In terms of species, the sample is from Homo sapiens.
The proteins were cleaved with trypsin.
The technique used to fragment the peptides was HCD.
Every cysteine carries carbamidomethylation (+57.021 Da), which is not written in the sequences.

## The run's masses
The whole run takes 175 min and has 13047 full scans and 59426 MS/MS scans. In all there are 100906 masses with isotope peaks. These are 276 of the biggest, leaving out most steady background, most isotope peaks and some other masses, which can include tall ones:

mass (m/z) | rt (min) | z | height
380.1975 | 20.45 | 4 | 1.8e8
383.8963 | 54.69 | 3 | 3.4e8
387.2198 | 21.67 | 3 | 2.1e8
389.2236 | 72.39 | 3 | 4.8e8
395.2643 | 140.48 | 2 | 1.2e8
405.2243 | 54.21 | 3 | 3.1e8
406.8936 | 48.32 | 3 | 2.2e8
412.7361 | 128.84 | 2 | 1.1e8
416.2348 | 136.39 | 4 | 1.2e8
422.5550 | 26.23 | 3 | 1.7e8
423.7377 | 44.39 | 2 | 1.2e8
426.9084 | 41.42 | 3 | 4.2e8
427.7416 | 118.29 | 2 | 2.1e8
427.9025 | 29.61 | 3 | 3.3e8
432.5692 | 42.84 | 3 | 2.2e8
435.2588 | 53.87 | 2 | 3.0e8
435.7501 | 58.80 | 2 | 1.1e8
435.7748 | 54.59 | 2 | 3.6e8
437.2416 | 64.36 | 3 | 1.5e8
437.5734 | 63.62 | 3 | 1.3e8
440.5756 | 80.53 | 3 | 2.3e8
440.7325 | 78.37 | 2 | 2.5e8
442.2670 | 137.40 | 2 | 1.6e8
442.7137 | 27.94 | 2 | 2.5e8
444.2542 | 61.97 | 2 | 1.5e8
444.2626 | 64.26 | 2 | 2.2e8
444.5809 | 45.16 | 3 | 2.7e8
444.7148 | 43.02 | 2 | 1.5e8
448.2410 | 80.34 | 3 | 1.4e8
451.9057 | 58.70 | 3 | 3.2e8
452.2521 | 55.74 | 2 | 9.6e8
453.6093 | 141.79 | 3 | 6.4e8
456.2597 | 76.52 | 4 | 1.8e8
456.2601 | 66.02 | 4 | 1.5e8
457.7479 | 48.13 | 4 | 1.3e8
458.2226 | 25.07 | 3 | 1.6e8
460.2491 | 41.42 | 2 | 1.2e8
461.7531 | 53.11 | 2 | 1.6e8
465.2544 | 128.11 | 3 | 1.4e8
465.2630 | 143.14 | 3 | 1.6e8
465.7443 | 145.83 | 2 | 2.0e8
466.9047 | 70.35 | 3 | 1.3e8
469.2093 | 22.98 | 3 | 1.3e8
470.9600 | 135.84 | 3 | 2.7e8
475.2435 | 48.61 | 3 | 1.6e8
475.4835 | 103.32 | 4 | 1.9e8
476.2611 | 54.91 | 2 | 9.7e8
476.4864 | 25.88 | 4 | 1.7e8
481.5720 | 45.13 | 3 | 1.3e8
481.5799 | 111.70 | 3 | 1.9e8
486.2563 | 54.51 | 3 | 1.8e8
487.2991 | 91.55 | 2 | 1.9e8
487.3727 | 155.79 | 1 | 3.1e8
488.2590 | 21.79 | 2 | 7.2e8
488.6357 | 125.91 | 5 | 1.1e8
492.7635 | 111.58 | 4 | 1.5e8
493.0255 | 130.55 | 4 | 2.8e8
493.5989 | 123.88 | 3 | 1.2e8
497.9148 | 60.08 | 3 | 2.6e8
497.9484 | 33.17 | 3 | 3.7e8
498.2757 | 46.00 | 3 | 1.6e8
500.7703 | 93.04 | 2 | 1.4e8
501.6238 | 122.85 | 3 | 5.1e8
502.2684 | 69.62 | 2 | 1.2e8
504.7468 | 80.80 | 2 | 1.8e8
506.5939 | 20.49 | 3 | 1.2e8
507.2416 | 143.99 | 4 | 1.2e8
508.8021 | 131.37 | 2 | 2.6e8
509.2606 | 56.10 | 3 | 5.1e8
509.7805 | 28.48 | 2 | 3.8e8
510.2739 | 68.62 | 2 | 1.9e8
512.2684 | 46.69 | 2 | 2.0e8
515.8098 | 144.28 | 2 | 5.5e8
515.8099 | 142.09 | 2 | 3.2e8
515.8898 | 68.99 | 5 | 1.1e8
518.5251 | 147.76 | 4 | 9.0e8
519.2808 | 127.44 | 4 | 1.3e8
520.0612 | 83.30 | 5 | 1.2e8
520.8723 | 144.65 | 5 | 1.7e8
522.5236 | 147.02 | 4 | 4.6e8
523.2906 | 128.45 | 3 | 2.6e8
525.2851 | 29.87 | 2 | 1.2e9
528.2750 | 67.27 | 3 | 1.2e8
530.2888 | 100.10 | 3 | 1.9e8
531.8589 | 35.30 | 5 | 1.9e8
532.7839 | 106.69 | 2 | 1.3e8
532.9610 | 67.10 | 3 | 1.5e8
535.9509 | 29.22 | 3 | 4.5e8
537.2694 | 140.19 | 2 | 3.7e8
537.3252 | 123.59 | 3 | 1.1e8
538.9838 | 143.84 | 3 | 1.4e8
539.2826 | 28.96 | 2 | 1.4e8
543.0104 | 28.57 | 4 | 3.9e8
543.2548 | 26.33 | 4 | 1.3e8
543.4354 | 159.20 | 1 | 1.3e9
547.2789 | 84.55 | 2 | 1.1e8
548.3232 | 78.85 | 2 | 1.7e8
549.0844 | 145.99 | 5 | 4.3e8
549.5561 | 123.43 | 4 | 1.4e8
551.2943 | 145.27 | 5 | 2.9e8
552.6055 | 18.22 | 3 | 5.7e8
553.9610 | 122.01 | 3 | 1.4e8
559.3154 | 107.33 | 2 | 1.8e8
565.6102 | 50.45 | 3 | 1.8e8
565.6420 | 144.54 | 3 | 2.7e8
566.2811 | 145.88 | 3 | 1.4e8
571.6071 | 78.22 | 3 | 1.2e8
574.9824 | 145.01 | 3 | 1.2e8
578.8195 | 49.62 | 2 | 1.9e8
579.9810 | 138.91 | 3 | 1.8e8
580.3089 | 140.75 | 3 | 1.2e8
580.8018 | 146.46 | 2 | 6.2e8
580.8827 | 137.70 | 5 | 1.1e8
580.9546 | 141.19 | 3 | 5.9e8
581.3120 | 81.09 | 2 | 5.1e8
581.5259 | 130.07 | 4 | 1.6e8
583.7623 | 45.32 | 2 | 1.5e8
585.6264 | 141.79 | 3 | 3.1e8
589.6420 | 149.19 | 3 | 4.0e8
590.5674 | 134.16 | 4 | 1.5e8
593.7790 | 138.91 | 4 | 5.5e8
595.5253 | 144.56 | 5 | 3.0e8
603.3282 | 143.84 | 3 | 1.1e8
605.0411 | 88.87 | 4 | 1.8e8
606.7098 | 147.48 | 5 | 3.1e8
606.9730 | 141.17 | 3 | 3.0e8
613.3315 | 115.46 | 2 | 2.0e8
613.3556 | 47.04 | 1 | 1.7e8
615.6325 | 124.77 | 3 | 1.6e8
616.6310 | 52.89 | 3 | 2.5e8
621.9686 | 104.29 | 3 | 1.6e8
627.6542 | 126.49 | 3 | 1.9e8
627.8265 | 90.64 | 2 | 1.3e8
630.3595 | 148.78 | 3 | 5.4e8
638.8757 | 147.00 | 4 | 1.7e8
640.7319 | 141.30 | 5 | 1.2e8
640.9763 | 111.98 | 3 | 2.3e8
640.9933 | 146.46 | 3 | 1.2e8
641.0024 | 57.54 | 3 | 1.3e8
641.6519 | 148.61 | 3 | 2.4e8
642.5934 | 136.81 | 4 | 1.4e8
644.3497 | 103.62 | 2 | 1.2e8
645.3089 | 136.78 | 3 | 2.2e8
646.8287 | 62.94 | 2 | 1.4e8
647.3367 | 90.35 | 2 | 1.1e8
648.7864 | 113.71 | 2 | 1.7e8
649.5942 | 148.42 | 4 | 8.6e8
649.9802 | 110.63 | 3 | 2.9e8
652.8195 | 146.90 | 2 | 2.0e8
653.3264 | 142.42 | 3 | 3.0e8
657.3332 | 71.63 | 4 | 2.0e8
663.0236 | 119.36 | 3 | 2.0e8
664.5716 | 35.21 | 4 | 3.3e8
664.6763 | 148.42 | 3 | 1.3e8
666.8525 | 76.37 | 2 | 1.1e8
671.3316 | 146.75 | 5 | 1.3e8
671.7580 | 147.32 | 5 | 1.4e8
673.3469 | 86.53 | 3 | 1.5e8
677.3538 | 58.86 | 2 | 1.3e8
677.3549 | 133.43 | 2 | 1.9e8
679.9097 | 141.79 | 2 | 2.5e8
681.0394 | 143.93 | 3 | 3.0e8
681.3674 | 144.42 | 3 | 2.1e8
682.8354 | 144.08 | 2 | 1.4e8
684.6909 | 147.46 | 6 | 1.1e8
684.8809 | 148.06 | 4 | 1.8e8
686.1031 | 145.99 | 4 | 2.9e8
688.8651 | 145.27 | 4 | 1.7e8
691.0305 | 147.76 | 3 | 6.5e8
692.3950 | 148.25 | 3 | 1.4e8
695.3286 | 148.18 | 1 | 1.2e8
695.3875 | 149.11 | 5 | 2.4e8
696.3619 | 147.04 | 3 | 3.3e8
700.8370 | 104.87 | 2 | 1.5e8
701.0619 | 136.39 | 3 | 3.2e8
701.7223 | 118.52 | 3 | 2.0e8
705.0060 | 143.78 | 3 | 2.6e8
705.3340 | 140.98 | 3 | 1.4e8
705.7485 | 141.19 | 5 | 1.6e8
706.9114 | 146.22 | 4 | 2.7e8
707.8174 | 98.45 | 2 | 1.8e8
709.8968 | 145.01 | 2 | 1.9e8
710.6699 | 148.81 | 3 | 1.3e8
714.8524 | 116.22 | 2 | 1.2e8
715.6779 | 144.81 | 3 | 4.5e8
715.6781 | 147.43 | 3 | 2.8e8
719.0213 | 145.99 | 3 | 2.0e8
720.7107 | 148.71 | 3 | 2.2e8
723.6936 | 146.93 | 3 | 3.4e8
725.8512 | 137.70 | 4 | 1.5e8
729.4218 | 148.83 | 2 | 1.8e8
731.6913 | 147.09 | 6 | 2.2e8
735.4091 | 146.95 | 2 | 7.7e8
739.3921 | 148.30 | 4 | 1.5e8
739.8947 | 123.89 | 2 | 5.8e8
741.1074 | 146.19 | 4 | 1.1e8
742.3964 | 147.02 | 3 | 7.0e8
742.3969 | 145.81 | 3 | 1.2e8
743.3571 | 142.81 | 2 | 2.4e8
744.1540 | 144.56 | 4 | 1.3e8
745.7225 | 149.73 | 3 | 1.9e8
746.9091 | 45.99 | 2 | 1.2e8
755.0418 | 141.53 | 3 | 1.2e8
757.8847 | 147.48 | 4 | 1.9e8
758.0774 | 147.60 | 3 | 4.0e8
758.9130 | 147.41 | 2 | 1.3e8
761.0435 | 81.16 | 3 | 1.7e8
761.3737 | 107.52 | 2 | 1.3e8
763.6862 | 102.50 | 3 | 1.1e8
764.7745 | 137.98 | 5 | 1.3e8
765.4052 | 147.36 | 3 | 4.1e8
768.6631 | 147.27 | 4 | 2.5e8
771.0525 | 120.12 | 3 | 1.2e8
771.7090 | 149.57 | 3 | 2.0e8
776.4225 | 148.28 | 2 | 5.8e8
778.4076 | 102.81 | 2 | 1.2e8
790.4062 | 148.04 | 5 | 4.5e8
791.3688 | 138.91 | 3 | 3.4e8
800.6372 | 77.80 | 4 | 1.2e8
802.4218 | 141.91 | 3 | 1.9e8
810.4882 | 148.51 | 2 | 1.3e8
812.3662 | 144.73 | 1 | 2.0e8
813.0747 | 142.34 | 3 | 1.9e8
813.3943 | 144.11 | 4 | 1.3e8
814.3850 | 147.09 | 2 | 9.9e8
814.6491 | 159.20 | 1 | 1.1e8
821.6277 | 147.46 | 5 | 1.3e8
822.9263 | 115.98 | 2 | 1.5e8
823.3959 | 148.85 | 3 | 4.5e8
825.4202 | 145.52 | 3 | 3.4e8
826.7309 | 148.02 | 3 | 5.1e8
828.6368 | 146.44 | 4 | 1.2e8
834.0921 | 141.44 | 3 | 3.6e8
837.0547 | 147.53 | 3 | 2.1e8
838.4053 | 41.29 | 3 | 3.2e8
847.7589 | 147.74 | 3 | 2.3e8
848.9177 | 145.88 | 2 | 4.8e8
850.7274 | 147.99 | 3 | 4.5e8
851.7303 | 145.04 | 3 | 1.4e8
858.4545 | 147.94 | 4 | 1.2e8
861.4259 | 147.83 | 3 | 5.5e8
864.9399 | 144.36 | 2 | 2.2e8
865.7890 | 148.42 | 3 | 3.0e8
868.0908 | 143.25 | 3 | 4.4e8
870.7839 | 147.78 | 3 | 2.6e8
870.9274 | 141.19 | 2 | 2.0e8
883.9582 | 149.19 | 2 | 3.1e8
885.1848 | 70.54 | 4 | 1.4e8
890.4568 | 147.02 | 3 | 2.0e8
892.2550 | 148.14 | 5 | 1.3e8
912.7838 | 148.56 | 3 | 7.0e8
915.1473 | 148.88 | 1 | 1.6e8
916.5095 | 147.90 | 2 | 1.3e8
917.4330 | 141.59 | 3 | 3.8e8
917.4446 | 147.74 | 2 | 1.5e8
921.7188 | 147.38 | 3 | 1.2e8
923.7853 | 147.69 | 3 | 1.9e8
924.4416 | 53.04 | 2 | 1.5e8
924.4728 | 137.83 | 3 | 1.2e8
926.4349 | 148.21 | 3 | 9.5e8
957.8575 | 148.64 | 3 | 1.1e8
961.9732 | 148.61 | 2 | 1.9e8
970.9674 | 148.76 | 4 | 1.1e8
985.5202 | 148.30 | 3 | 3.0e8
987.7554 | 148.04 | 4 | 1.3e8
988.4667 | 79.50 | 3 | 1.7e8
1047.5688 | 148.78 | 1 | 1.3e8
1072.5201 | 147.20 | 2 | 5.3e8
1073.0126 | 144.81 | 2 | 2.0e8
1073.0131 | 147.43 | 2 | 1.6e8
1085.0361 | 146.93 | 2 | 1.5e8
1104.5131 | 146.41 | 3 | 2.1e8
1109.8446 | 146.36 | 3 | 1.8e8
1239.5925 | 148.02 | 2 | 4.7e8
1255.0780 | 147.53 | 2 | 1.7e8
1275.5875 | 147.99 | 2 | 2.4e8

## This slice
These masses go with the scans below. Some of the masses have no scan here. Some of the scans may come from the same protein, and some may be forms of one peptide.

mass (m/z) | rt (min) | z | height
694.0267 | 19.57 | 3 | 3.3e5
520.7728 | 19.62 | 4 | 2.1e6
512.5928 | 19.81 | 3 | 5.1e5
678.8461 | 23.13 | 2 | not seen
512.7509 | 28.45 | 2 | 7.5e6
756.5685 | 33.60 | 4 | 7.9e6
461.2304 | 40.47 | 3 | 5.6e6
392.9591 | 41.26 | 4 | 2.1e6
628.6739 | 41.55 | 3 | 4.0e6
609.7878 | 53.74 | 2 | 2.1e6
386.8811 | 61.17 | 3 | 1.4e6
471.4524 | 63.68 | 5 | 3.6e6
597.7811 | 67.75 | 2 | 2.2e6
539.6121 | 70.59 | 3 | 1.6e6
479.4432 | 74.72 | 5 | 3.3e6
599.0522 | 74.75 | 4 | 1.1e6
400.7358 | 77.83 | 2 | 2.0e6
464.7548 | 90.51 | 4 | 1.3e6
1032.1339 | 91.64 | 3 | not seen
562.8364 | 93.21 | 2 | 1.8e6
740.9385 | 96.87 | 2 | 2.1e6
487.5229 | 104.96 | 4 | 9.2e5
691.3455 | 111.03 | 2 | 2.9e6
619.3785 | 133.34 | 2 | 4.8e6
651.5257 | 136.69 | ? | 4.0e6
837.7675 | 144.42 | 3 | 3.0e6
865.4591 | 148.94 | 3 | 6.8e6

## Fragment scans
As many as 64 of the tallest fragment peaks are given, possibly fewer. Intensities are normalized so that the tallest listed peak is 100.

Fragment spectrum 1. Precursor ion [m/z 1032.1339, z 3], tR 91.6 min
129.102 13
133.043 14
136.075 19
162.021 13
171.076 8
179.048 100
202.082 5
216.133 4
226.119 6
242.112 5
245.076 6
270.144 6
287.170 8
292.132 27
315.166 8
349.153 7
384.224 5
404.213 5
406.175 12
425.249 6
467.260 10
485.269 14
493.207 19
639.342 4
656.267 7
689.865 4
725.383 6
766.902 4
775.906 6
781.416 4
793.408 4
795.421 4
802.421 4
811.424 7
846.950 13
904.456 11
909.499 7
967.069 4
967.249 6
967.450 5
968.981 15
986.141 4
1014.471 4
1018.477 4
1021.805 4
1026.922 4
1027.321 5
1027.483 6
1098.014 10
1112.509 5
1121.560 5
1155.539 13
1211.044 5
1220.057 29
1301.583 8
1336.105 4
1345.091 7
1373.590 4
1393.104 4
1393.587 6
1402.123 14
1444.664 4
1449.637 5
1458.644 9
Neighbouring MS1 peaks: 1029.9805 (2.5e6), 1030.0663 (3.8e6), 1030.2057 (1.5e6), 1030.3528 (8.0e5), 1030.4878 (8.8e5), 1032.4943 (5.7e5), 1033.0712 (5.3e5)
Assignments:
133.043  immonium C(cam)
136.075  immonium Y
179.048  y1
202.082  internal SGG
216.133  b2
226.119  internal PQ
245.076  internal DE
270.144  internal PAT
292.132  y2
315.166  internal ATAA
349.153  y3
384.224  b4
406.175  y4
425.249  internal PQAK
467.260  b5-H2O
485.269  b5
493.207  y5
639.342  b13++
656.267  y6
689.865  b14++
725.383  b15++
766.902  b16-H2O++
775.906  b16++
781.416  b8
802.421  b17-H2O++
811.424  b17++
846.950  b18++
904.456  b19++
909.499  b9
968.981  b20++
1098.014  b22++
1155.539  b23++
1211.044  b24-H2O++
1220.057  b24++
1301.583  b25++
1336.105  b26-H2O++
1345.091  b26++
1373.590  b27++
1393.104  b28-H2O++
1393.587  b28-NH3++
1402.123  b28++
1449.637  b29-H2O++
1458.644  b29++
Ranking:
1. KSPATPQAKPDGVTATAADEEEDEYSGGLC, very strong
Protein: Gamma-soluble NSF attachment protein (NAPG, Q99747)

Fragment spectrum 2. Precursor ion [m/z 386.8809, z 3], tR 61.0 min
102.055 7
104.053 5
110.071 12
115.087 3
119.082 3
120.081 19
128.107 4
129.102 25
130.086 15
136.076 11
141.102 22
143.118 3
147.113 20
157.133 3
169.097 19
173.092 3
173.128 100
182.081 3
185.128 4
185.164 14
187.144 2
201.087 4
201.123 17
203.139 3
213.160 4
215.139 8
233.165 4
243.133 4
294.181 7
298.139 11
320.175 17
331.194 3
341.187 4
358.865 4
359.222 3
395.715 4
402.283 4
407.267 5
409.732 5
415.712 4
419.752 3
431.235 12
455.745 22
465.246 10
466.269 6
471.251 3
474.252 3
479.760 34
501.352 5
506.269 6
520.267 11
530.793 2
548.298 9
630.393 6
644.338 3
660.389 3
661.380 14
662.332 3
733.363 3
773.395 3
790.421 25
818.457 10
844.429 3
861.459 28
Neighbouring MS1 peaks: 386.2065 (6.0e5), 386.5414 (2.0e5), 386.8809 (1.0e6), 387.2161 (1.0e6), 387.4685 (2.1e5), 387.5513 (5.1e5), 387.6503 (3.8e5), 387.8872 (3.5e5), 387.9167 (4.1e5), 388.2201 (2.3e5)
Assignments:
102.055  immonium E
104.053  immonium M
129.102  y1-H2O
130.086  y1-NH3
141.102  internal PA-CO
147.113  y1
169.097  internal PA
173.092  internal AE-CO
173.128  a2
201.087  internal AE
201.123  b2
215.139  internal EI-CO
243.133  internal EI
298.139  internal PAE
320.175  y8+++
331.194  y5++
395.715  y6++
431.235  y7++
471.251  y8-NH3++
479.760  y8++
548.298  y4
661.380  y5
773.395  y6-NH3
790.421  y6
844.429  y7-NH3
861.459  y7
Ranking:
1. SLPAEINRMK, very strong
Protein: Leucine-rich repeat-containing protein 40 (LRRC40, Q9H9A6)

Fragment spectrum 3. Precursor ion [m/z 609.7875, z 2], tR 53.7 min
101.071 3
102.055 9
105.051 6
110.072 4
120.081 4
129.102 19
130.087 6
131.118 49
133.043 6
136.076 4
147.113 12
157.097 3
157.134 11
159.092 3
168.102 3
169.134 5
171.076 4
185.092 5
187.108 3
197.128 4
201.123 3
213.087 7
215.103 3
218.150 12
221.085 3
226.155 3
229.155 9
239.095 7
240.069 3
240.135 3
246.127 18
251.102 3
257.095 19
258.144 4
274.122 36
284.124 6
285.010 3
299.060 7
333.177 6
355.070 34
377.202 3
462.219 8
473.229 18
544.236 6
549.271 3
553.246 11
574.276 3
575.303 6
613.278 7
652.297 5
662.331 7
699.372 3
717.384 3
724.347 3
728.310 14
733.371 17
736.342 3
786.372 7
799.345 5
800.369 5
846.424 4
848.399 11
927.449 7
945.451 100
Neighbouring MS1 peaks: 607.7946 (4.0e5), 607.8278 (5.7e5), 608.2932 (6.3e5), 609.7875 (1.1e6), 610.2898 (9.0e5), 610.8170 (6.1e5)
Assignments:
102.055  immonium E
129.102  y1-H2O
130.087  y1-NH3
133.043  immonium C(cam)
147.113  y1
185.092  internal PD-CO
201.123  y2-NH3
213.087  internal PD
218.150  y2
246.127  a2
274.122  b2
284.124  internal PDA
333.177  y3
462.219  y4
473.229  y9++
544.236  y10-H2O++
553.246  y10++
575.303  y5
613.278  internal PDASLE
662.331  y6
733.371  y7
848.399  y8
927.449  y9-H2O
945.451  y9
Ranking:
1. ICPDASLEDAK, very strong
Protein: Parkinson disease protein 7 (PARK7, Q99497)

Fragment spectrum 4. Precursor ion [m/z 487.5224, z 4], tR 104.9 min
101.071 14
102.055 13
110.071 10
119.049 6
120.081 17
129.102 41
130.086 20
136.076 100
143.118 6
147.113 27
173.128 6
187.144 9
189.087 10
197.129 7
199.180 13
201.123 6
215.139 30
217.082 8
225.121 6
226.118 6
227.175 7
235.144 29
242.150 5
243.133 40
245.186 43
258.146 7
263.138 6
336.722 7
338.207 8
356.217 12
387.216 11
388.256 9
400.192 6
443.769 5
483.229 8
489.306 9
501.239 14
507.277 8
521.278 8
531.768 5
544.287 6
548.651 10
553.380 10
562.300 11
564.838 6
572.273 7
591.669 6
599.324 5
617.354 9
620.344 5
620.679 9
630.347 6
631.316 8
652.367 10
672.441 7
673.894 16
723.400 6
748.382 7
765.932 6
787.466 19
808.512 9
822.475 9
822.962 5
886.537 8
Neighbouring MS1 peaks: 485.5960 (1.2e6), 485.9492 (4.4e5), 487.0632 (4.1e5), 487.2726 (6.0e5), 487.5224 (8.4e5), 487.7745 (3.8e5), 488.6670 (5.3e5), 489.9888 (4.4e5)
Assignments:
101.071  immonium Q
102.055  immonium E
120.081  immonium F
129.102  y1-H2O
130.086  y1-NH3
147.113  y1
187.144  a2
197.129  b2-H2O
215.139  b2
258.146  y2-NH3
388.256  y3
443.769  y8++
599.324  b6-H2O
787.466  y7
886.537  y8
Ranking:
1. TILGTMPAFEVSLQALQK, strong
Protein: Apolipoprotein B-100 (APOB, P04114)
Apparently also in the isolation window: ILRLGPSAYTLQK/3 at m/z 487.29, with b2 227.175, y4 489.306, b5 553.380, y5 652.367, y6 723.400

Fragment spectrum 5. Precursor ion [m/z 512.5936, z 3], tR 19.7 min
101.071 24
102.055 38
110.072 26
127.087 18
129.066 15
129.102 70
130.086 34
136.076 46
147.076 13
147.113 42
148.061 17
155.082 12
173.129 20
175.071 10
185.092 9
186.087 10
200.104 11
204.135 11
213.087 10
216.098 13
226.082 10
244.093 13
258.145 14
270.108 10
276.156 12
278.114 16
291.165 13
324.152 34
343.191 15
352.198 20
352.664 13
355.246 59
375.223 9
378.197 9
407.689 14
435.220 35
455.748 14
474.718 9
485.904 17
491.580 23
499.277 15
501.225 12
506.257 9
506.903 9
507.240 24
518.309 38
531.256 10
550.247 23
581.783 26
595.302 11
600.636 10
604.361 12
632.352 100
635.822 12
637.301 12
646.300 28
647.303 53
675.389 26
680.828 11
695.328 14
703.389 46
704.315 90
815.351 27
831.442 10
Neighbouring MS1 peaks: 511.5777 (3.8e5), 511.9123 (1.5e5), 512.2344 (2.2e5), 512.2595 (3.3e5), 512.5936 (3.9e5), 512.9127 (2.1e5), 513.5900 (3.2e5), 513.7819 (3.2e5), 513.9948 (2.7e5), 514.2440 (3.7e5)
Assignments:
101.071  immonium Q
127.087  internal GP-CO
129.102  y1-H2O
130.086  y1-NH3
136.076  immonium Y
147.076  internal SS-CO
147.113  y1
155.082  internal GP
175.071  internal SS
185.092  internal PN[Deamidated]-CO
186.087  internal NA
200.104  internal AQ
204.135  y2
213.087  internal PN[Deamidated]
270.108  internal GPN[Deamidated]
278.114  internal YN
291.165  y3
324.152  y7++
343.191  b6-H2O++
352.198  b6++
352.664  y8++
355.246  b3
378.197  y4
407.689  y9-H2O++
435.220  y5
506.257  parent-H2O+++
518.309  b4
550.247  y6
604.361  a5
632.352  b5
647.303  y7
675.389  a6
680.828  y14-H2O++
703.389  b6
704.315  y8
815.351  y9-NH3
831.442  b7
Ranking:
1. RVVYNAQGPN[Deamidated]GSSGK as its M+1 isotope, strong
Protein: Ras-related protein Rab-27B (RAB27B, O00194)

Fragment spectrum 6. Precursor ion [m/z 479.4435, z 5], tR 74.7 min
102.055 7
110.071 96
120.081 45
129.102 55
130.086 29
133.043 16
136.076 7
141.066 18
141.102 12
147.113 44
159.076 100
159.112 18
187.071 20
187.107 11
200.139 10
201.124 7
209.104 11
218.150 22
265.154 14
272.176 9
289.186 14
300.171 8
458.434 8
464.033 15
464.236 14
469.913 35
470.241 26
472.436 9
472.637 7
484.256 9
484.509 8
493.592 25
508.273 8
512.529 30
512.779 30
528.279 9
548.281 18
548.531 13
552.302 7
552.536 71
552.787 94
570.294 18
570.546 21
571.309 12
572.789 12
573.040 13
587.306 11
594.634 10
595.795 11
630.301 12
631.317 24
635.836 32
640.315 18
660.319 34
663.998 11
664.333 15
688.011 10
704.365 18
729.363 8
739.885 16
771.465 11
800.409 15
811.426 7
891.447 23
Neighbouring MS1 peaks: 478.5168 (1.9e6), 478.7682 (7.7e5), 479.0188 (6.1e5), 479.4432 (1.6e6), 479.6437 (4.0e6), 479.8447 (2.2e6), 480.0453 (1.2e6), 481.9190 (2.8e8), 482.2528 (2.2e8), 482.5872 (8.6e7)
Assignments:
102.055  immonium E
110.071  immonium H
120.081  immonium F
129.102  y1-H2O
130.086  y1-NH3
133.043  immonium C(cam)
147.113  y1
159.076  a2
187.071  b2
200.139  y2-H2O
201.124  y2-NH3
218.150  y2
289.186  y3
469.913  y12+++
493.592  y13+++
571.309  y10++
635.836  y11++
704.365  y12++
739.885  y13++
Ranking:
1. DACLREAVAHENNRALFHAAK, strong
Protein: Gamma-soluble NSF attachment protein (NAPG, Q99747)

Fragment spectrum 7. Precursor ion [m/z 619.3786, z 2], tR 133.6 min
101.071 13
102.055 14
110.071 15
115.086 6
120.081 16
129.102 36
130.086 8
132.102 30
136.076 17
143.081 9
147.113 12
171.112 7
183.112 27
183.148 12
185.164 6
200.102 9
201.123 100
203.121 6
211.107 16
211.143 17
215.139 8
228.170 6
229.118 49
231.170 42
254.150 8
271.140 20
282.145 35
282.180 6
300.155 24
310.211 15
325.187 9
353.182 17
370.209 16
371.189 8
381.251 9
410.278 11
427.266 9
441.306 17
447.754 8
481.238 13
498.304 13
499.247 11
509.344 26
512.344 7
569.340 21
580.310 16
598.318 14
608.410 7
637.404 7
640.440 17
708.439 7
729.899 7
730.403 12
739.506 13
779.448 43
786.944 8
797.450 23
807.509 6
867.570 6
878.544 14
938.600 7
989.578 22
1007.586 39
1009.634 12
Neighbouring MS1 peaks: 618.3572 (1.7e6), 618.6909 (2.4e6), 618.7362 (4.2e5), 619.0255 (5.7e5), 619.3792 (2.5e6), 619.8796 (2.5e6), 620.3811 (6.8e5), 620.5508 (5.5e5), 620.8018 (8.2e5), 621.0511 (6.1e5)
Assignments:
101.071  immonium Q
102.055  a1
115.086  internal AA-CO
132.102  y1
143.081  internal AA
171.112  internal VA
183.148  internal PL-CO
200.102  internal AQ
201.123  a2
211.107  b2-H2O
211.143  internal PL
228.170  internal VK
229.118  b2
231.170  y2
271.140  internal AAQ
282.145  b3-H2O
282.180  internal APL
300.155  b3
310.211  internal PLV
353.182  b4-H2O
370.209  internal VAAQ
371.189  b4
381.251  internal APLV
410.278  internal KAPL
427.266  internal AQVK
441.306  y4
447.754  b9++
481.238  b5-H2O
499.247  b5
512.344  y5
580.310  b6-H2O
598.318  b6
640.440  y6
739.506  y7
797.450  b8
867.570  y8
938.600  y9
989.578  b10-H2O
1007.586  b10
1009.634  y10
Ranking:
1. EVAAQVKAPLVL, very strong
Protein: Parkinson disease protein 7 (PARK7, Q99497)

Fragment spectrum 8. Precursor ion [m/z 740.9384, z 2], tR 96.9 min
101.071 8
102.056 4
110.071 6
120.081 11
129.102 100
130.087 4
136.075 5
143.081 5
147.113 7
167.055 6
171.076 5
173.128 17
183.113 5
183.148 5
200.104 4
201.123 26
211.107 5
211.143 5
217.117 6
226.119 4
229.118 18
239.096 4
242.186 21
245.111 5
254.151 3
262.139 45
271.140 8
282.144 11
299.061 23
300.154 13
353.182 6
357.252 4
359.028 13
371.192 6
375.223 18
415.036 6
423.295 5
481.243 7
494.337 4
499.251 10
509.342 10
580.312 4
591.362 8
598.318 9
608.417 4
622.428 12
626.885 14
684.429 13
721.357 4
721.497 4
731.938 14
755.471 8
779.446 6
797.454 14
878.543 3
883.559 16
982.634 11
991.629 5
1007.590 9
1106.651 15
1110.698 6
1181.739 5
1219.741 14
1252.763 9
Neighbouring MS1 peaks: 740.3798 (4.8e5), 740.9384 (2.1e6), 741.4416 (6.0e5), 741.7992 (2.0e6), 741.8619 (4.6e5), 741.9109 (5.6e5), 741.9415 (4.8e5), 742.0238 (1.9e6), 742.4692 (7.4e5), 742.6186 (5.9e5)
Relative to scan 7, the neutral mass is about 243.12 Da heavier. Shared peaks include scan 7's b2, b3, b4, b5, b6, b8 and b10. Moved by the same mass: that scan's y1 to 375.223 (y3 here), y4 to 684.429 (y6 here), y5 to 755.471 (y7 here), y6 to 883.559 (y8 here), y7 to 982.634 (y9 here).
Assignments:
101.071  immonium Q
102.056  a1
143.081  internal AA
183.148  internal PL-CO
200.104  internal AQ
201.123  a2
211.107  b2-H2O
211.143  internal PL
229.118  b2
242.186  internal LK
245.111  y2-NH3
262.139  y2
271.140  internal AAQ
282.144  b3-H2O
300.154  b3
353.182  b4-H2O
371.192  b4
375.223  y3
423.295  internal PLVL
481.243  b5-H2O
499.251  b5
580.312  b6-H2O
591.362  y11++
598.318  b6
626.885  y12++
684.429  y6
731.938  parent-H2O++
755.471  y7
779.446  b8-H2O
797.454  b8
883.559  y8
982.634  y9
1007.590  b10
1106.651  b11
1110.698  y10
1219.741  b12
1252.763  y12
Ranking:
1. EVAAQVKAPLVLKD, very strong
Protein: Parkinson disease protein 7 (PARK7, Q99497)

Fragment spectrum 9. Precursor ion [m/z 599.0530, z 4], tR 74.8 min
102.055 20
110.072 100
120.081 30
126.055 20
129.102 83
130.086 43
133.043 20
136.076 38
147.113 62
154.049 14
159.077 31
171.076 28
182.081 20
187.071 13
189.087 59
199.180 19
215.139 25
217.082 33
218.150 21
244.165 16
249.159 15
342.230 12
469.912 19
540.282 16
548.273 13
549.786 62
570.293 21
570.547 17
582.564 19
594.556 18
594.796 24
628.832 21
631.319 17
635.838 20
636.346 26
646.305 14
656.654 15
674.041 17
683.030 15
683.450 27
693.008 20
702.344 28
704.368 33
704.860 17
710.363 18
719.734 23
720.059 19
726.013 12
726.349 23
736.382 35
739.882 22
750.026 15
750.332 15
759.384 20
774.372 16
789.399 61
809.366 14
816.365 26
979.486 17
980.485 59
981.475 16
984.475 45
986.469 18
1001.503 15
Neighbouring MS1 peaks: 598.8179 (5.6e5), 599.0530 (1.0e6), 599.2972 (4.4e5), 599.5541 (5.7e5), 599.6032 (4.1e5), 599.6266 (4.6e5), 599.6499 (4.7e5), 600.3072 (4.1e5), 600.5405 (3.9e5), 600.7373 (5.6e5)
The same neutral mass as scan 6, in a different charge state and at about the same time. The peaks in common include scan 6's b2, y1, y2, y11++, y12++, y12+++ and y13++.
Assignments:
102.055  immonium E
110.072  immonium H
120.081  immonium F
129.102  y1-H2O
130.086  y1-NH3
133.043  immonium C(cam)
147.113  y1
159.077  a2
187.071  b2
218.150  y2
469.912  y12+++
570.293  y20++++
570.547  y20++++ iso1
594.556  parent-H2O++++
594.796  parent-NH3++++
635.838  y11++
656.654  b17+++
683.030  y18+++
702.344  b18+++
704.368  y12++
726.013  b19+++
726.349  b19+++ iso1
736.382  y19+++
739.882  y13++
816.365  b7
984.475  b17++
986.469  b9
Ranking:
1. DACLREAVAHENNRALFHAAK, very strong
Protein: Gamma-soluble NSF attachment protein (NAPG, Q99747)

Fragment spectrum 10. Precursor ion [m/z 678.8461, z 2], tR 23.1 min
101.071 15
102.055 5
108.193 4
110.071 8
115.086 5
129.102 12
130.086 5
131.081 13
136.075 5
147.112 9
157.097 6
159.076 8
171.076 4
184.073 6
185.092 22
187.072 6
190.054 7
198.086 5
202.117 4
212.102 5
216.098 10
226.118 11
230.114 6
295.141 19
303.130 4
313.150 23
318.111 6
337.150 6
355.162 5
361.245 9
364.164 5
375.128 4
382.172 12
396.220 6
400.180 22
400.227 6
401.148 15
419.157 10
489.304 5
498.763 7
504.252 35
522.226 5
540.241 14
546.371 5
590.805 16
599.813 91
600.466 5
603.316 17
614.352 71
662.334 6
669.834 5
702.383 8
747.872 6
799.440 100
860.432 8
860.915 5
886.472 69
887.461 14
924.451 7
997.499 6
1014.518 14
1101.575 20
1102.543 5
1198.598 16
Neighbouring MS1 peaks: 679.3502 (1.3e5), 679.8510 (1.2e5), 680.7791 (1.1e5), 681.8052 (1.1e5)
Assignments:
101.071  immonium Q
129.102  internal VG-CO
131.081  a2
157.097  internal VG
159.076  b2
185.092  internal PS
187.072  y2-NH3
198.086  internal SQ-H2O
216.098  internal SQ
295.141  internal PSQ-H2O
303.130  internal SQS
313.150  internal PSQ
400.180  internal PSQS
400.227  y8++
498.763  y10-H2O++
504.252  y5
540.241  b6-H2O
590.805  y12-H2O++
599.813  y12++
603.316  y6
669.834  parent-H2O++
702.383  y7
799.440  y8
886.472  y9
997.499  y10-NH3
1014.518  y10
1101.575  y11
1198.598  y12
Ranking:
1. GTPSQSPVVGRSQG, very strong
Protein: Arf-GAP domain and FG repeat-containing protein 1 (AGFG1, P52594)

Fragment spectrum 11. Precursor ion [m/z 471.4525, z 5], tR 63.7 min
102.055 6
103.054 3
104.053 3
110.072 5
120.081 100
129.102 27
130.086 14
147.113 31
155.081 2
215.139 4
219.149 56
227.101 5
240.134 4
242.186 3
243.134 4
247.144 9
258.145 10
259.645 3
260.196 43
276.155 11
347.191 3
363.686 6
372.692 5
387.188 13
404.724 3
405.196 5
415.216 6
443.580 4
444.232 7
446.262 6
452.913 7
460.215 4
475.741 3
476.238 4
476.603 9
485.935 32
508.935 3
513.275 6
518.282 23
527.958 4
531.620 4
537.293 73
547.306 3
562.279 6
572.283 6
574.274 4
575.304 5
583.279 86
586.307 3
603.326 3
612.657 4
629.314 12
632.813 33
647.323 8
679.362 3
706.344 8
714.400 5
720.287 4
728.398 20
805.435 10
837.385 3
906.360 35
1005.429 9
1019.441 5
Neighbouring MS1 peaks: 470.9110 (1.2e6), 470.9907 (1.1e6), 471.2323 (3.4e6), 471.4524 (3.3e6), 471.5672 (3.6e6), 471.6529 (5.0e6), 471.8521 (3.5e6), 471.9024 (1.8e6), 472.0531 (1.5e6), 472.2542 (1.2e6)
Assignments:
102.055  immonium E
110.072  immonium H
129.102  y1-H2O
130.086  y1-NH3
147.113  y1
258.145  y2-H2O
259.645  y4++
276.155  y2
363.686  y6-H2O++
372.692  y6++
387.188  y3-H2O
405.196  y3
415.216  b10+++
452.913  b11+++
475.741  b8++
485.935  b12+++
513.275  b4
518.282  y4
537.293  b14+++
612.657  b16+++
629.314  y5-H2O
647.323  y5
728.398  b12++
805.435  b14++
Ranking:
1. IQRDVSHNHRLVPGPELEEK, very strong
Protein: SRC kinase signaling inhibitor 1 (SRCIN1, Q9C0H9)
Apparently also in the isolation window: FVSRSEMEADIK/3 at m/z 471.23, with b2 247.144, y2 260.196, y4 446.262, y5 575.304, y6 706.344, b7 837.385

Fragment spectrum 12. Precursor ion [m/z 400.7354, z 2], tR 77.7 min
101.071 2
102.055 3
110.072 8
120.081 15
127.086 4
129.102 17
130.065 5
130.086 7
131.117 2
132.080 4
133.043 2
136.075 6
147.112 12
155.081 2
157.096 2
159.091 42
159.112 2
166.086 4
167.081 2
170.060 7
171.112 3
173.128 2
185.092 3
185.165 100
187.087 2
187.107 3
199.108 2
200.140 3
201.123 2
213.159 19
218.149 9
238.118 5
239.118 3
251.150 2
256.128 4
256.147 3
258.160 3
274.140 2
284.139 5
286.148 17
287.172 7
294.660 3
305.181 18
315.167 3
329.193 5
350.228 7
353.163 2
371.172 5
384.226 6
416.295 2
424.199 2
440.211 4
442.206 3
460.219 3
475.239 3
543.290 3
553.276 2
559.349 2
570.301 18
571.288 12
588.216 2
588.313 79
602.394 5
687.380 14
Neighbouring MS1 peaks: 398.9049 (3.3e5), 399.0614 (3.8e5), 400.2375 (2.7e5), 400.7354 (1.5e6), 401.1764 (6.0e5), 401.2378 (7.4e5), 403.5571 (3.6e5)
Assignments:
129.102  y1-H2O
130.086  y1-NH3
147.112  y1
157.096  internal PS-CO
159.091  immonium W
167.081  internal PS-H2O
185.092  internal PS
185.165  a2
200.140  y2-H2O
201.123  y2-NH3
213.159  b2
218.149  y2
238.118  internal PSA-H2O
256.128  internal PSA
284.139  internal WP
286.148  y5-NH3++
287.172  y3-H2O
294.660  y5++
305.181  y3
353.163  internal WPS-H2O
371.172  internal WPS
384.226  y4-H2O
442.206  internal WPSA
570.301  y5-H2O
571.288  y5-NH3
588.313  y5
687.380  y6
Ranking:
1. LVWPSAK, moderate
Protein: MMS19 nucleotide excision repair protein homolog (MMS19, Q96T76), if the peptide is right

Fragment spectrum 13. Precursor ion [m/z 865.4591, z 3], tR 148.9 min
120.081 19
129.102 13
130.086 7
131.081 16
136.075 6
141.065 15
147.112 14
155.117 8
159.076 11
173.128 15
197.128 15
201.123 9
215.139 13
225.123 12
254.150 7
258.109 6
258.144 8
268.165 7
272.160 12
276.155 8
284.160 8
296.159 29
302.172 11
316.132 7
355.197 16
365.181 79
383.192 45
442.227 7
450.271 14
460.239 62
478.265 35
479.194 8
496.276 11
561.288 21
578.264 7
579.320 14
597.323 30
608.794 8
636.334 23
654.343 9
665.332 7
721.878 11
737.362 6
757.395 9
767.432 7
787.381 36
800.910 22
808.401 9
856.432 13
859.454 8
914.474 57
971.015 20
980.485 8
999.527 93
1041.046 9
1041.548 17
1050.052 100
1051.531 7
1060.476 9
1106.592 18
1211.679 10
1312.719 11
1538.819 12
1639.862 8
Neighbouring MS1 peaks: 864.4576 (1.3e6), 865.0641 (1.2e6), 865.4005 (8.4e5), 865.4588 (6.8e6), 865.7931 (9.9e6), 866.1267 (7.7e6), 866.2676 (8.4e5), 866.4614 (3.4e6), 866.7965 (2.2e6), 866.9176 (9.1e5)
Assignments:
129.102  y1-H2O
130.086  y1-NH3
131.081  internal AS-CO
141.065  internal AS-H2O
147.112  y1
159.076  internal AS
173.128  internal SL-CO
197.128  a2
201.123  internal SL
215.139  internal LT
225.123  b2
254.150  internal IAS-H2O
258.144  y2-H2O
268.165  a3
272.160  internal IAS
276.155  y2
284.160  internal SLT-H2O
296.159  b3
302.172  internal SLT
355.197  a4
365.181  b4-H2O
383.192  b4
442.227  y4-H2O
460.239  y4
478.265  b5-H2O
496.276  b5
561.288  y5
597.323  b6
608.794  y11++
636.334  b7-H2O
654.343  b7
665.332  y12++
721.878  y13++
757.395  y14++
767.432  b8
787.381  y7
800.910  y15++
856.432  y16-NH3++
859.454  parent-H2O+++
914.474  y17++
971.015  y18++
999.527  y19++
1041.046  y20-H2O++
1041.548  y20-H2O++ iso1
1050.052  y20++
1060.476  y10
1106.592  y21++
Ranking:
1. [Gln->pyro-Glu]-QIASLTGLVQSALLRGSEPETPSEK, very strong
Protein: SRC kinase signaling inhibitor 1 (SRCIN1, Q9C0H9)

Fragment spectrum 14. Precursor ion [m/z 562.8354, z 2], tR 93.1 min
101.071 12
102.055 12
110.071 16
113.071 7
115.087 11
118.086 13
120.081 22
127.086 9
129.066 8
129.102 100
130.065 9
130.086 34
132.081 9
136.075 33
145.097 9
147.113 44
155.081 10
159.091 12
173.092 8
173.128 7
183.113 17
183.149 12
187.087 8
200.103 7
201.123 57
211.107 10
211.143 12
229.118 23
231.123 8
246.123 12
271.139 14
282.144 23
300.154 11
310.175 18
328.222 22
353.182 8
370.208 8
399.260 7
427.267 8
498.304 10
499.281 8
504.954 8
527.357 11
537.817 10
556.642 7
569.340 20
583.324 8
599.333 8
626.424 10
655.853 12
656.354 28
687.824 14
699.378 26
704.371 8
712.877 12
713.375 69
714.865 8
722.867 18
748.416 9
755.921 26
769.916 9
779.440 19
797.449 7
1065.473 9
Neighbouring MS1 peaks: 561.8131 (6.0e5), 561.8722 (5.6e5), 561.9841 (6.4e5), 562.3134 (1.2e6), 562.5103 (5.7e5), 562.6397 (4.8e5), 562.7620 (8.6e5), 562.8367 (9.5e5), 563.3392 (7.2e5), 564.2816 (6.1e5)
Compared with scan 7, the neutral mass is about 113.09 Da lighter. Recurring here: that scan's b2, b3 and b8. Moved by the same mass: scan 7's y2 to 118.086 (y1 here), y4 to 328.222 (y3 here), y5 to 399.260 (y4 here), y6 to 527.357 (y5 here), y7 to 626.424 (y6 here).
Assignments:
101.071  immonium Q
102.055  a1
118.086  y1
201.123  a2
211.107  b2-H2O
229.118  b2
271.139  internal AAQ
282.144  b3-H2O
300.154  b3
328.222  y3
353.182  b4-H2O
370.208  internal VAAQ
399.260  y4
427.267  internal AQVK
527.357  y5
626.424  y6
779.440  b8-H2O
797.449  b8
Ranking:
1. EVAAQVKAPLV, very strong
Protein: Parkinson disease protein 7 (PARK7, Q99497)

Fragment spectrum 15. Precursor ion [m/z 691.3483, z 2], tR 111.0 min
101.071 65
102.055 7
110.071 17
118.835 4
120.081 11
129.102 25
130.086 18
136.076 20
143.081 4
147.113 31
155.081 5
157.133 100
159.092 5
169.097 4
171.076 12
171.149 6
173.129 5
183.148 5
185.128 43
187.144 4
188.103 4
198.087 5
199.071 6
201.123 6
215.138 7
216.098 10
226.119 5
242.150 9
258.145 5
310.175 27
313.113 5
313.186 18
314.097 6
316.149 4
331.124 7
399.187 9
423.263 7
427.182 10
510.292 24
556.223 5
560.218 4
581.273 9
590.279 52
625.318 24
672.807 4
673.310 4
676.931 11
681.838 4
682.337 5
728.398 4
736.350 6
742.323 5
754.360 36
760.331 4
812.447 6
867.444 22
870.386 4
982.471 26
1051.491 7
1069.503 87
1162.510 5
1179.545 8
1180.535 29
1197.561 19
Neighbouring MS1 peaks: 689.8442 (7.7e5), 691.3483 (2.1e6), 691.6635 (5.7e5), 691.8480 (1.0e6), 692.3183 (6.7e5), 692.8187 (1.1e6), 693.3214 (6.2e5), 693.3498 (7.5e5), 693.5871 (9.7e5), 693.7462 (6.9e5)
Assignments:
101.071  immonium Q
102.055  immonium E
129.102  y1-H2O
130.086  y1-NH3
136.076  immonium Y
147.113  y1
157.133  a2
173.129  internal SL-CO
185.128  b2
188.103  internal QS-CO
198.087  internal QS-H2O
201.123  internal SL
216.098  internal QS
242.150  internal LQ
310.175  y2
313.113  internal QSD-H2O
313.186  b3
316.149  internal SDL
331.124  internal QSD
423.263  y3
510.292  y4
590.279  y10-H2O++
625.318  y5
682.337  parent-H2O++
736.350  y6-H2O
754.360  y6
867.444  y7
982.471  y8
1051.491  y9-H2O
1069.503  y9
1179.545  y10-H2O
1180.535  y10-NH3
1197.561  y10
Ranking:
1. ALQSDLEDSLYK, very strong
Protein: SRC kinase signaling inhibitor 1 (SRCIN1, Q9C0H9)

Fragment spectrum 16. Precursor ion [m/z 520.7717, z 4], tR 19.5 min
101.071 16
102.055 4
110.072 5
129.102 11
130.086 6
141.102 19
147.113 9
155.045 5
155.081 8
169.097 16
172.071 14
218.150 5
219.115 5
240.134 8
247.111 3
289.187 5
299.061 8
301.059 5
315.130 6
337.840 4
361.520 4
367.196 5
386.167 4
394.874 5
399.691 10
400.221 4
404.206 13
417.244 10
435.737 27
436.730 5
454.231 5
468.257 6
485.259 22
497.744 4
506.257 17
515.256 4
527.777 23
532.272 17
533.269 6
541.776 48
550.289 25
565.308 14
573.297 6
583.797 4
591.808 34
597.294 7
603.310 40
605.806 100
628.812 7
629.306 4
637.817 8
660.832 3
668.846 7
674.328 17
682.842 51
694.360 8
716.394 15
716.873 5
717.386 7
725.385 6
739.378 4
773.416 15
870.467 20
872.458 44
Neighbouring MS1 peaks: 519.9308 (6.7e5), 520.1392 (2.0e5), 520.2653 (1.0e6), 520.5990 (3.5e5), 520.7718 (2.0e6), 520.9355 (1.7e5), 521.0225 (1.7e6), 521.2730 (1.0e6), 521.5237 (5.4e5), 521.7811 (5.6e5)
Assignments:
101.071  immonium Q
110.072  immonium H
129.102  y1-H2O
130.086  y1-NH3
147.113  y1
155.081  internal PG
218.150  y2
289.187  y3
315.130  internal ADQ
337.840  b9+++
361.520  b10+++
386.167  internal ADQA
400.221  y4-NH3
404.206  b11+++
417.244  y4
435.737  y9++
454.231  internal PGLAD
497.744  b9-NH3++
506.257  b9++
532.272  y5
541.776  b10++
550.289  y16+++
597.294  b11-NH3++
603.310  y6
605.806  b11++
674.328  b13-NH3++
682.842  b13++
716.394  y7
725.385  b6
739.378  b14++
773.416  y8
870.467  y9
Ranking:
1. TRSSRHTQGAQPGLADQAAK, very strong
Protein: SRC kinase signaling inhibitor 1 (SRCIN1, Q9C0H9)

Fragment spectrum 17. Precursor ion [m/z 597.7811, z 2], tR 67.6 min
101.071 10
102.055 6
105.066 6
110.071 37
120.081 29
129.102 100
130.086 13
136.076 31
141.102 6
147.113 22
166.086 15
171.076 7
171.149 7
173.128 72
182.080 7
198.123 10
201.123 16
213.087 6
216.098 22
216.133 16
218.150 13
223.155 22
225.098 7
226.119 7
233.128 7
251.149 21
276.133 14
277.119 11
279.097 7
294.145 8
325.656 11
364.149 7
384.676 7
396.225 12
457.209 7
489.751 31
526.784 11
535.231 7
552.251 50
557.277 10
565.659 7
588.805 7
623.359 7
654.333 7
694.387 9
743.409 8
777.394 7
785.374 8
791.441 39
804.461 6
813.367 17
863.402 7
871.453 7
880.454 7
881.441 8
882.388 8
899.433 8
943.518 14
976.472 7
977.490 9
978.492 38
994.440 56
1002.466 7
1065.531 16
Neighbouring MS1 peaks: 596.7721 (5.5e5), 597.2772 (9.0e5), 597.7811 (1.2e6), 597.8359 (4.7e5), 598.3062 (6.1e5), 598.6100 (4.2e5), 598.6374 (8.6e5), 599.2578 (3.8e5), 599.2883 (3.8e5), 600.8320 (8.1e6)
Assignments:
136.076  immonium Y
173.128  a2
182.080  y1
201.123  b2
279.097  y2-NH3
384.676  b7-H2O++
777.394  y6
881.441  b8-H2O
899.433  b8
994.440  y8
Ranking:
1. SLGCDRPINY, weak
Protein: Prostaglandin reductase 3 (PTGR3, Q8N4Q0), if the peptide is right

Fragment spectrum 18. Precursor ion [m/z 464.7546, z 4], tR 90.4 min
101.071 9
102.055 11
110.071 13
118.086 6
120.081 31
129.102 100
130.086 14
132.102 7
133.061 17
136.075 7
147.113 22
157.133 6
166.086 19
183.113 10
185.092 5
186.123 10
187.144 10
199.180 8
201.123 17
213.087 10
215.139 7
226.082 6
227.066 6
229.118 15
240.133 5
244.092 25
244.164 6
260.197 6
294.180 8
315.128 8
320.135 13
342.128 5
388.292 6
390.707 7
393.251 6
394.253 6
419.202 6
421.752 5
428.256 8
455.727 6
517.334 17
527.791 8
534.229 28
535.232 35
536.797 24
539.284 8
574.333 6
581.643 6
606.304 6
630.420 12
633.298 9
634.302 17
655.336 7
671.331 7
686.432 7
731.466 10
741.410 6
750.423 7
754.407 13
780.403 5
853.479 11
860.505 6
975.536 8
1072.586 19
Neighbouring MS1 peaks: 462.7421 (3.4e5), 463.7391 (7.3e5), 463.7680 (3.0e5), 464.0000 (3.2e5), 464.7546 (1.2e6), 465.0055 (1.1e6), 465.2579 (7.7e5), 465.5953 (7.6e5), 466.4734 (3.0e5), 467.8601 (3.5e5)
Assignments:
101.071  immonium Q
102.055  immonium E
129.102  y1-H2O
130.086  y1-NH3
147.113  y1
201.123  a2
229.118  b2
260.197  y2
315.128  internal QEG
342.128  internal PDE
388.292  y3
421.752  y7-H2O++
517.334  y4
527.791  y9-H2O++
536.797  y9++
581.643  y15+++
630.420  y5
671.331  b6
731.466  y6
741.410  y13-H2O++
750.423  y13++
860.505  y7
975.536  y8
1072.586  y9
Ranking:
1. IDQEGKIPDETLEKLK, very strong
Protein: Complex I assembly factor ACAD9, mitochondrial (ACAD9, Q9H845)

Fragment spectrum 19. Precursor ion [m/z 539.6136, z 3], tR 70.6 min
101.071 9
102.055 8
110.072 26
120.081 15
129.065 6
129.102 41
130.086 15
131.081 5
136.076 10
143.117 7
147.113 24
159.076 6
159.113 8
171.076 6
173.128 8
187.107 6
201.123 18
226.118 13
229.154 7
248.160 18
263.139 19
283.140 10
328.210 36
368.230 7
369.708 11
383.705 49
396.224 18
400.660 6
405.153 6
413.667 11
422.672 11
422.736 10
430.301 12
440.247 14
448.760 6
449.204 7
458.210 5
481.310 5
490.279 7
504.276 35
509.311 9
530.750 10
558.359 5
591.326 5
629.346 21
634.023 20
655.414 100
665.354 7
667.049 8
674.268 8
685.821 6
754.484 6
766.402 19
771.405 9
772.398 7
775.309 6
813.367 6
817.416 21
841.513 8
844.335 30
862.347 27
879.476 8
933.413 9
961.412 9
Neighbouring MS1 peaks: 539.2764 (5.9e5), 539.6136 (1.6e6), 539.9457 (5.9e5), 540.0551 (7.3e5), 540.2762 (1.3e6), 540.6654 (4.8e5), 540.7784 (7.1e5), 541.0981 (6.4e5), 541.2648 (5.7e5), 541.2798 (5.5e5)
Assignments:
101.071  a2
129.065  b2
129.102  y1-H2O
130.086  y1-NH3
147.113  y1
283.140  internal PQG
328.210  y6++
396.224  internal PQGL
422.672  b9-H2O++
430.301  y4
509.311  internal PQGLL
558.359  y5
655.414  y6
674.268  b7
754.484  y7
775.309  b8
841.513  y8
844.335  b9-H2O
862.347  b9
933.413  a10
961.412  b10
Ranking:
1. AGGRDCGTSVPQGLLK as its M+1 isotope, very strong
Protein: Leucine-rich repeat-containing protein 40 (LRRC40, Q9H9A6)

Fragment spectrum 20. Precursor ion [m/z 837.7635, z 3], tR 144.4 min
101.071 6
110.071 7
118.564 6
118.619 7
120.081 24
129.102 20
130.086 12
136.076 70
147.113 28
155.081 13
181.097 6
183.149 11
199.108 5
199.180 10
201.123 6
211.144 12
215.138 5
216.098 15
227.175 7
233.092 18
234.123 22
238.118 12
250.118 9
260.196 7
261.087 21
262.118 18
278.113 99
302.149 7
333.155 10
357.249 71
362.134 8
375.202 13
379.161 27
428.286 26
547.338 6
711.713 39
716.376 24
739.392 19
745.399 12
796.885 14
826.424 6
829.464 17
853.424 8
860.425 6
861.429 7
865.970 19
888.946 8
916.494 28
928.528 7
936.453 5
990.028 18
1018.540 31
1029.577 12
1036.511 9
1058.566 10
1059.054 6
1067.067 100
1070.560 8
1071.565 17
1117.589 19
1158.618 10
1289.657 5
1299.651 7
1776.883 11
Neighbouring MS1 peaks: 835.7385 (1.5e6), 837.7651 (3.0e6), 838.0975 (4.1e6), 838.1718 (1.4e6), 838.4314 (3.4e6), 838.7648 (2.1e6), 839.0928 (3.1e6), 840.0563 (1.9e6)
Assignments:
101.071  immonium Q
120.081  immonium F
129.102  y1-H2O
130.086  y1-NH3
136.076  immonium Y
147.113  y1
155.081  internal PG
181.097  internal TP-H2O
183.149  internal PL-CO
199.108  internal TP
201.123  internal LS
211.144  internal PL
216.098  internal NT
234.123  internal FN-CO
250.118  a2
260.196  y2
261.087  b2-NH3
262.118  internal FN
278.113  b2
302.149  internal PGF
357.249  y3
362.134  b3-NH3
375.202  internal VQF
379.161  b3
428.286  y4
711.713  y19+++
745.399  y20+++
865.970  y15++
916.494  y16++
990.028  y17++
1018.540  y18++
1067.067  y19++
1117.589  y20++
Ranking:
1. YNTPGFTGCLSRVQFNQIAPLK, strong
Protein: Contactin-associated protein-like 2 (CNTNAP2, Q9UHC6)

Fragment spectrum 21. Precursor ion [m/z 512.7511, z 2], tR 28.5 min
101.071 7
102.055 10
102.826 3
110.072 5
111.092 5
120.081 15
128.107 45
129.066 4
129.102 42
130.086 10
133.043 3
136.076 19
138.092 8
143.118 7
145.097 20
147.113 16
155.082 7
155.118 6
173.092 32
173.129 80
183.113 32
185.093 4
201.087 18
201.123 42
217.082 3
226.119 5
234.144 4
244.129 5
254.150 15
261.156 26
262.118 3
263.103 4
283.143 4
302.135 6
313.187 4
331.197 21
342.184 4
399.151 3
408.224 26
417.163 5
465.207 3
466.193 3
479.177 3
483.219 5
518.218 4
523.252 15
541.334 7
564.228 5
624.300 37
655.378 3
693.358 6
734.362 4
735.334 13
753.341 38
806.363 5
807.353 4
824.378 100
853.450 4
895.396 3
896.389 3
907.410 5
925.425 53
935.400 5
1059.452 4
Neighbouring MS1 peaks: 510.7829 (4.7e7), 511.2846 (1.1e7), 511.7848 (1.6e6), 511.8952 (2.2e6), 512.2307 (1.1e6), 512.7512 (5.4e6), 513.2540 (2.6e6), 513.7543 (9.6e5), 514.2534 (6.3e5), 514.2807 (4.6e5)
Assignments:
102.055  immonium E
120.081  immonium F
129.102  y1-H2O
130.086  y1-NH3
145.097  internal TA-CO
147.113  y1
155.082  internal TA-H2O
173.092  internal TA
173.129  a2
183.113  b2-H2O
201.087  internal AE
201.123  b2
217.082  internal TD
244.129  y2-NH3
254.150  b3-H2O
261.156  y2
262.118  internal FN
263.103  internal DF
302.135  internal TAE
408.224  y3
417.163  internal AETD
523.252  y4
624.300  y5
735.334  y6-H2O
753.341  y6
806.363  y7-H2O
807.353  y7-NH3
824.378  y7
907.410  y8-H2O
925.425  y8
Ranking:
1. VTAETDFNK, very strong
Protein: SRC kinase signaling inhibitor 1 (SRCIN1, Q9C0H9)

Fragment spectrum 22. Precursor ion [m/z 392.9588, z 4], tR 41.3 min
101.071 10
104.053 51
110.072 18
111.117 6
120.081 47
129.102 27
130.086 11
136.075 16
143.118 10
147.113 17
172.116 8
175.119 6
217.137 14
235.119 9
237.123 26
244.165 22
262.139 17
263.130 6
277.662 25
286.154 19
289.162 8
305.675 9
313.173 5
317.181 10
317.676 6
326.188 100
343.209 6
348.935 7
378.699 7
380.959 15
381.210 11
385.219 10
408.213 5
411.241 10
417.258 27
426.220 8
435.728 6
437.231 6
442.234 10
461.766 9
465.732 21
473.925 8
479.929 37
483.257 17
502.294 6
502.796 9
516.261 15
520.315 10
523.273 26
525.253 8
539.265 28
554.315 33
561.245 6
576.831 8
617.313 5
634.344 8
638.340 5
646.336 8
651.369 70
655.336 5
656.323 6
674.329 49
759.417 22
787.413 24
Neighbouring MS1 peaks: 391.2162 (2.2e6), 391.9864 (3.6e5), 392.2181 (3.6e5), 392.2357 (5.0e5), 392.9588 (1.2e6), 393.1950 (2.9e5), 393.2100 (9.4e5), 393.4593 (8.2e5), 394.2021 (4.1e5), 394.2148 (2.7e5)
Assignments:
104.053  immonium M
110.072  immonium H
129.102  y1-H2O
130.086  y1-NH3
147.113  y1
217.137  a2
235.119  internal PH
277.662  y4++
317.676  y5-NH3++
326.188  y5++
385.219  internal LRD
408.213  internal HNR
411.241  y7++
417.258  y3
442.234  y11+++
461.766  y8++
479.929  y12+++
516.261  b4
554.315  y4
634.344  y5-NH3
651.369  y5
Ranking:
1. MLRDMTGLPHNRK, very strong
Protein: Arf-GAP domain and FG repeat-containing protein 1 (AGFG1, P52594)

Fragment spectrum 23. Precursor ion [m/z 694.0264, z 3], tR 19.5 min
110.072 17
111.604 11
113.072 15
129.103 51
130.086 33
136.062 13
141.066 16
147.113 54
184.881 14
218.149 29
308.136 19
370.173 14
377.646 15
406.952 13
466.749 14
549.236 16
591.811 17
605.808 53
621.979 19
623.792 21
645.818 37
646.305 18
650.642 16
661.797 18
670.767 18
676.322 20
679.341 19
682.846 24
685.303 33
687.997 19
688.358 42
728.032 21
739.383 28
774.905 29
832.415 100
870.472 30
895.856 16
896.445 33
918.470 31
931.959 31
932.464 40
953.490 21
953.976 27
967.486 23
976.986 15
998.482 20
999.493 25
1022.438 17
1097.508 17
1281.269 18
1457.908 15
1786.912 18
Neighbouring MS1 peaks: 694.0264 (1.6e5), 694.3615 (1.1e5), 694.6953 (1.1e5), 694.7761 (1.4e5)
The same neutral mass as scan 16, in a different charge state and at about the same time. The peaks in common include scan 16's b11++, b13++, b14++, y1, y2 and y9.
Assignments:
110.072  immonium H
129.103  y1-H2O
130.086  y1-NH3
147.113  y1
218.149  y2
605.808  b11++
645.818  b12-NH3++
682.846  b13++
688.358  parent-NH3+++
739.383  b14++
774.905  b15++
832.415  b16++
870.472  y9
896.445  b17++
931.959  b18++
932.464  b18++ iso1
967.486  b19++
Ranking:
1. TRSSRHTQGAQPGLADQAAK, strong
Protein: SRC kinase signaling inhibitor 1 (SRCIN1, Q9C0H9)

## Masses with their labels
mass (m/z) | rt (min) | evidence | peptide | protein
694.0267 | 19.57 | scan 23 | TRSSRHTQGAQPGLADQAAK | SRCIN1
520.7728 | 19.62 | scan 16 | TRSSRHTQGAQPGLADQAAK | SRCIN1
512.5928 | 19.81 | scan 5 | RVVYNAQGPN[Deamidated]GSSGK as its M+1 isotope | RAB27B
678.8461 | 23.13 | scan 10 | GTPSQSPVVGRSQG | AGFG1
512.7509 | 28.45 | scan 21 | VTAETDFNK | SRCIN1
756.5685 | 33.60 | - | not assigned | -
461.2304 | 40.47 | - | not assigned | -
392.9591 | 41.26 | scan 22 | MLRDMTGLPHNRK | AGFG1
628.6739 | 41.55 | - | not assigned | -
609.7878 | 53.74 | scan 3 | ICPDASLEDAK | PARK7
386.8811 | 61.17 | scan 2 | SLPAEINRMK | LRRC40
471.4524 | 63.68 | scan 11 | IQRDVSHNHRLVPGPELEEK | SRCIN1
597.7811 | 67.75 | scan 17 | SLGCDRPINY (only a guess) | PTGR3, if the peptide is right
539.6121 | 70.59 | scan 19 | AGGRDCGTSVPQGLLK as its M+1 isotope | LRRC40
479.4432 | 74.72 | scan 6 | DACLREAVAHENNRALFHAAK | NAPG
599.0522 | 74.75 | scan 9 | DACLREAVAHENNRALFHAAK | NAPG
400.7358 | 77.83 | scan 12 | LVWPSAK (uncertain) | MMS19, if the peptide is right
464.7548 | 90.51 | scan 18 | IDQEGKIPDETLEKLK | ACAD9
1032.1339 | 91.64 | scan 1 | KSPATPQAKPDGVTATAADEEEDEYSGGLC | NAPG
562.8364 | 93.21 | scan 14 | EVAAQVKAPLV | PARK7
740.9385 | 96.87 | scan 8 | EVAAQVKAPLVLKD | PARK7
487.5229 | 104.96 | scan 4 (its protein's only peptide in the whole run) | TILGTMPAFEVSLQALQK | APOB (rests on one peptide)
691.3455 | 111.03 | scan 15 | ALQSDLEDSLYK | SRCIN1
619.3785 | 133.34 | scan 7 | EVAAQVKAPLVL | PARK7
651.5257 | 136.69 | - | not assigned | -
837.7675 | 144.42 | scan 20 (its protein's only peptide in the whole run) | YNTPGFTGCLSRVQFNQIAPLK | CNTNAP2 (rests on one peptide)
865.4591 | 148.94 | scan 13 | [Gln->pyro-Glu]-QIASLTGLVQSALLRGSEPETPSEK | SRCIN1

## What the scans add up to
- Scans 1, 6 and 9: 2 peptides of Gamma-soluble NSF attachment protein (NAPG, Q99747). These scans cover residues 56-76 and 283-312 of its 312 residues.
- Scans 2 and 19: 2 peptides of Leucine-rich repeat-containing protein 40 (LRRC40, Q9H9A6). These scans cover residues 18-33 and 211-220 of its 602 residues.
- Scans 3, 7, 8 and 14: 4 peptides of Parkinson disease protein 7 (PARK7, Q99497). These scans cover residues 52-62 and 176-189 of its 189 residues.
- Scans 10 and 22: 2 peptides of Arf-GAP domain and FG repeat-containing protein 1 (AGFG1, P52594). These scans cover residues 16-28 and 176-189 of its 562 residues.
- Scans 11, 13, 15, 16, 21 and 23: 5 peptides of SRC kinase signaling inhibitor 1 (SRCIN1, Q9C0H9). These scans cover residues 116-135, 442-453, 576-600, 743-762 and 848-856 of its 1183 residues.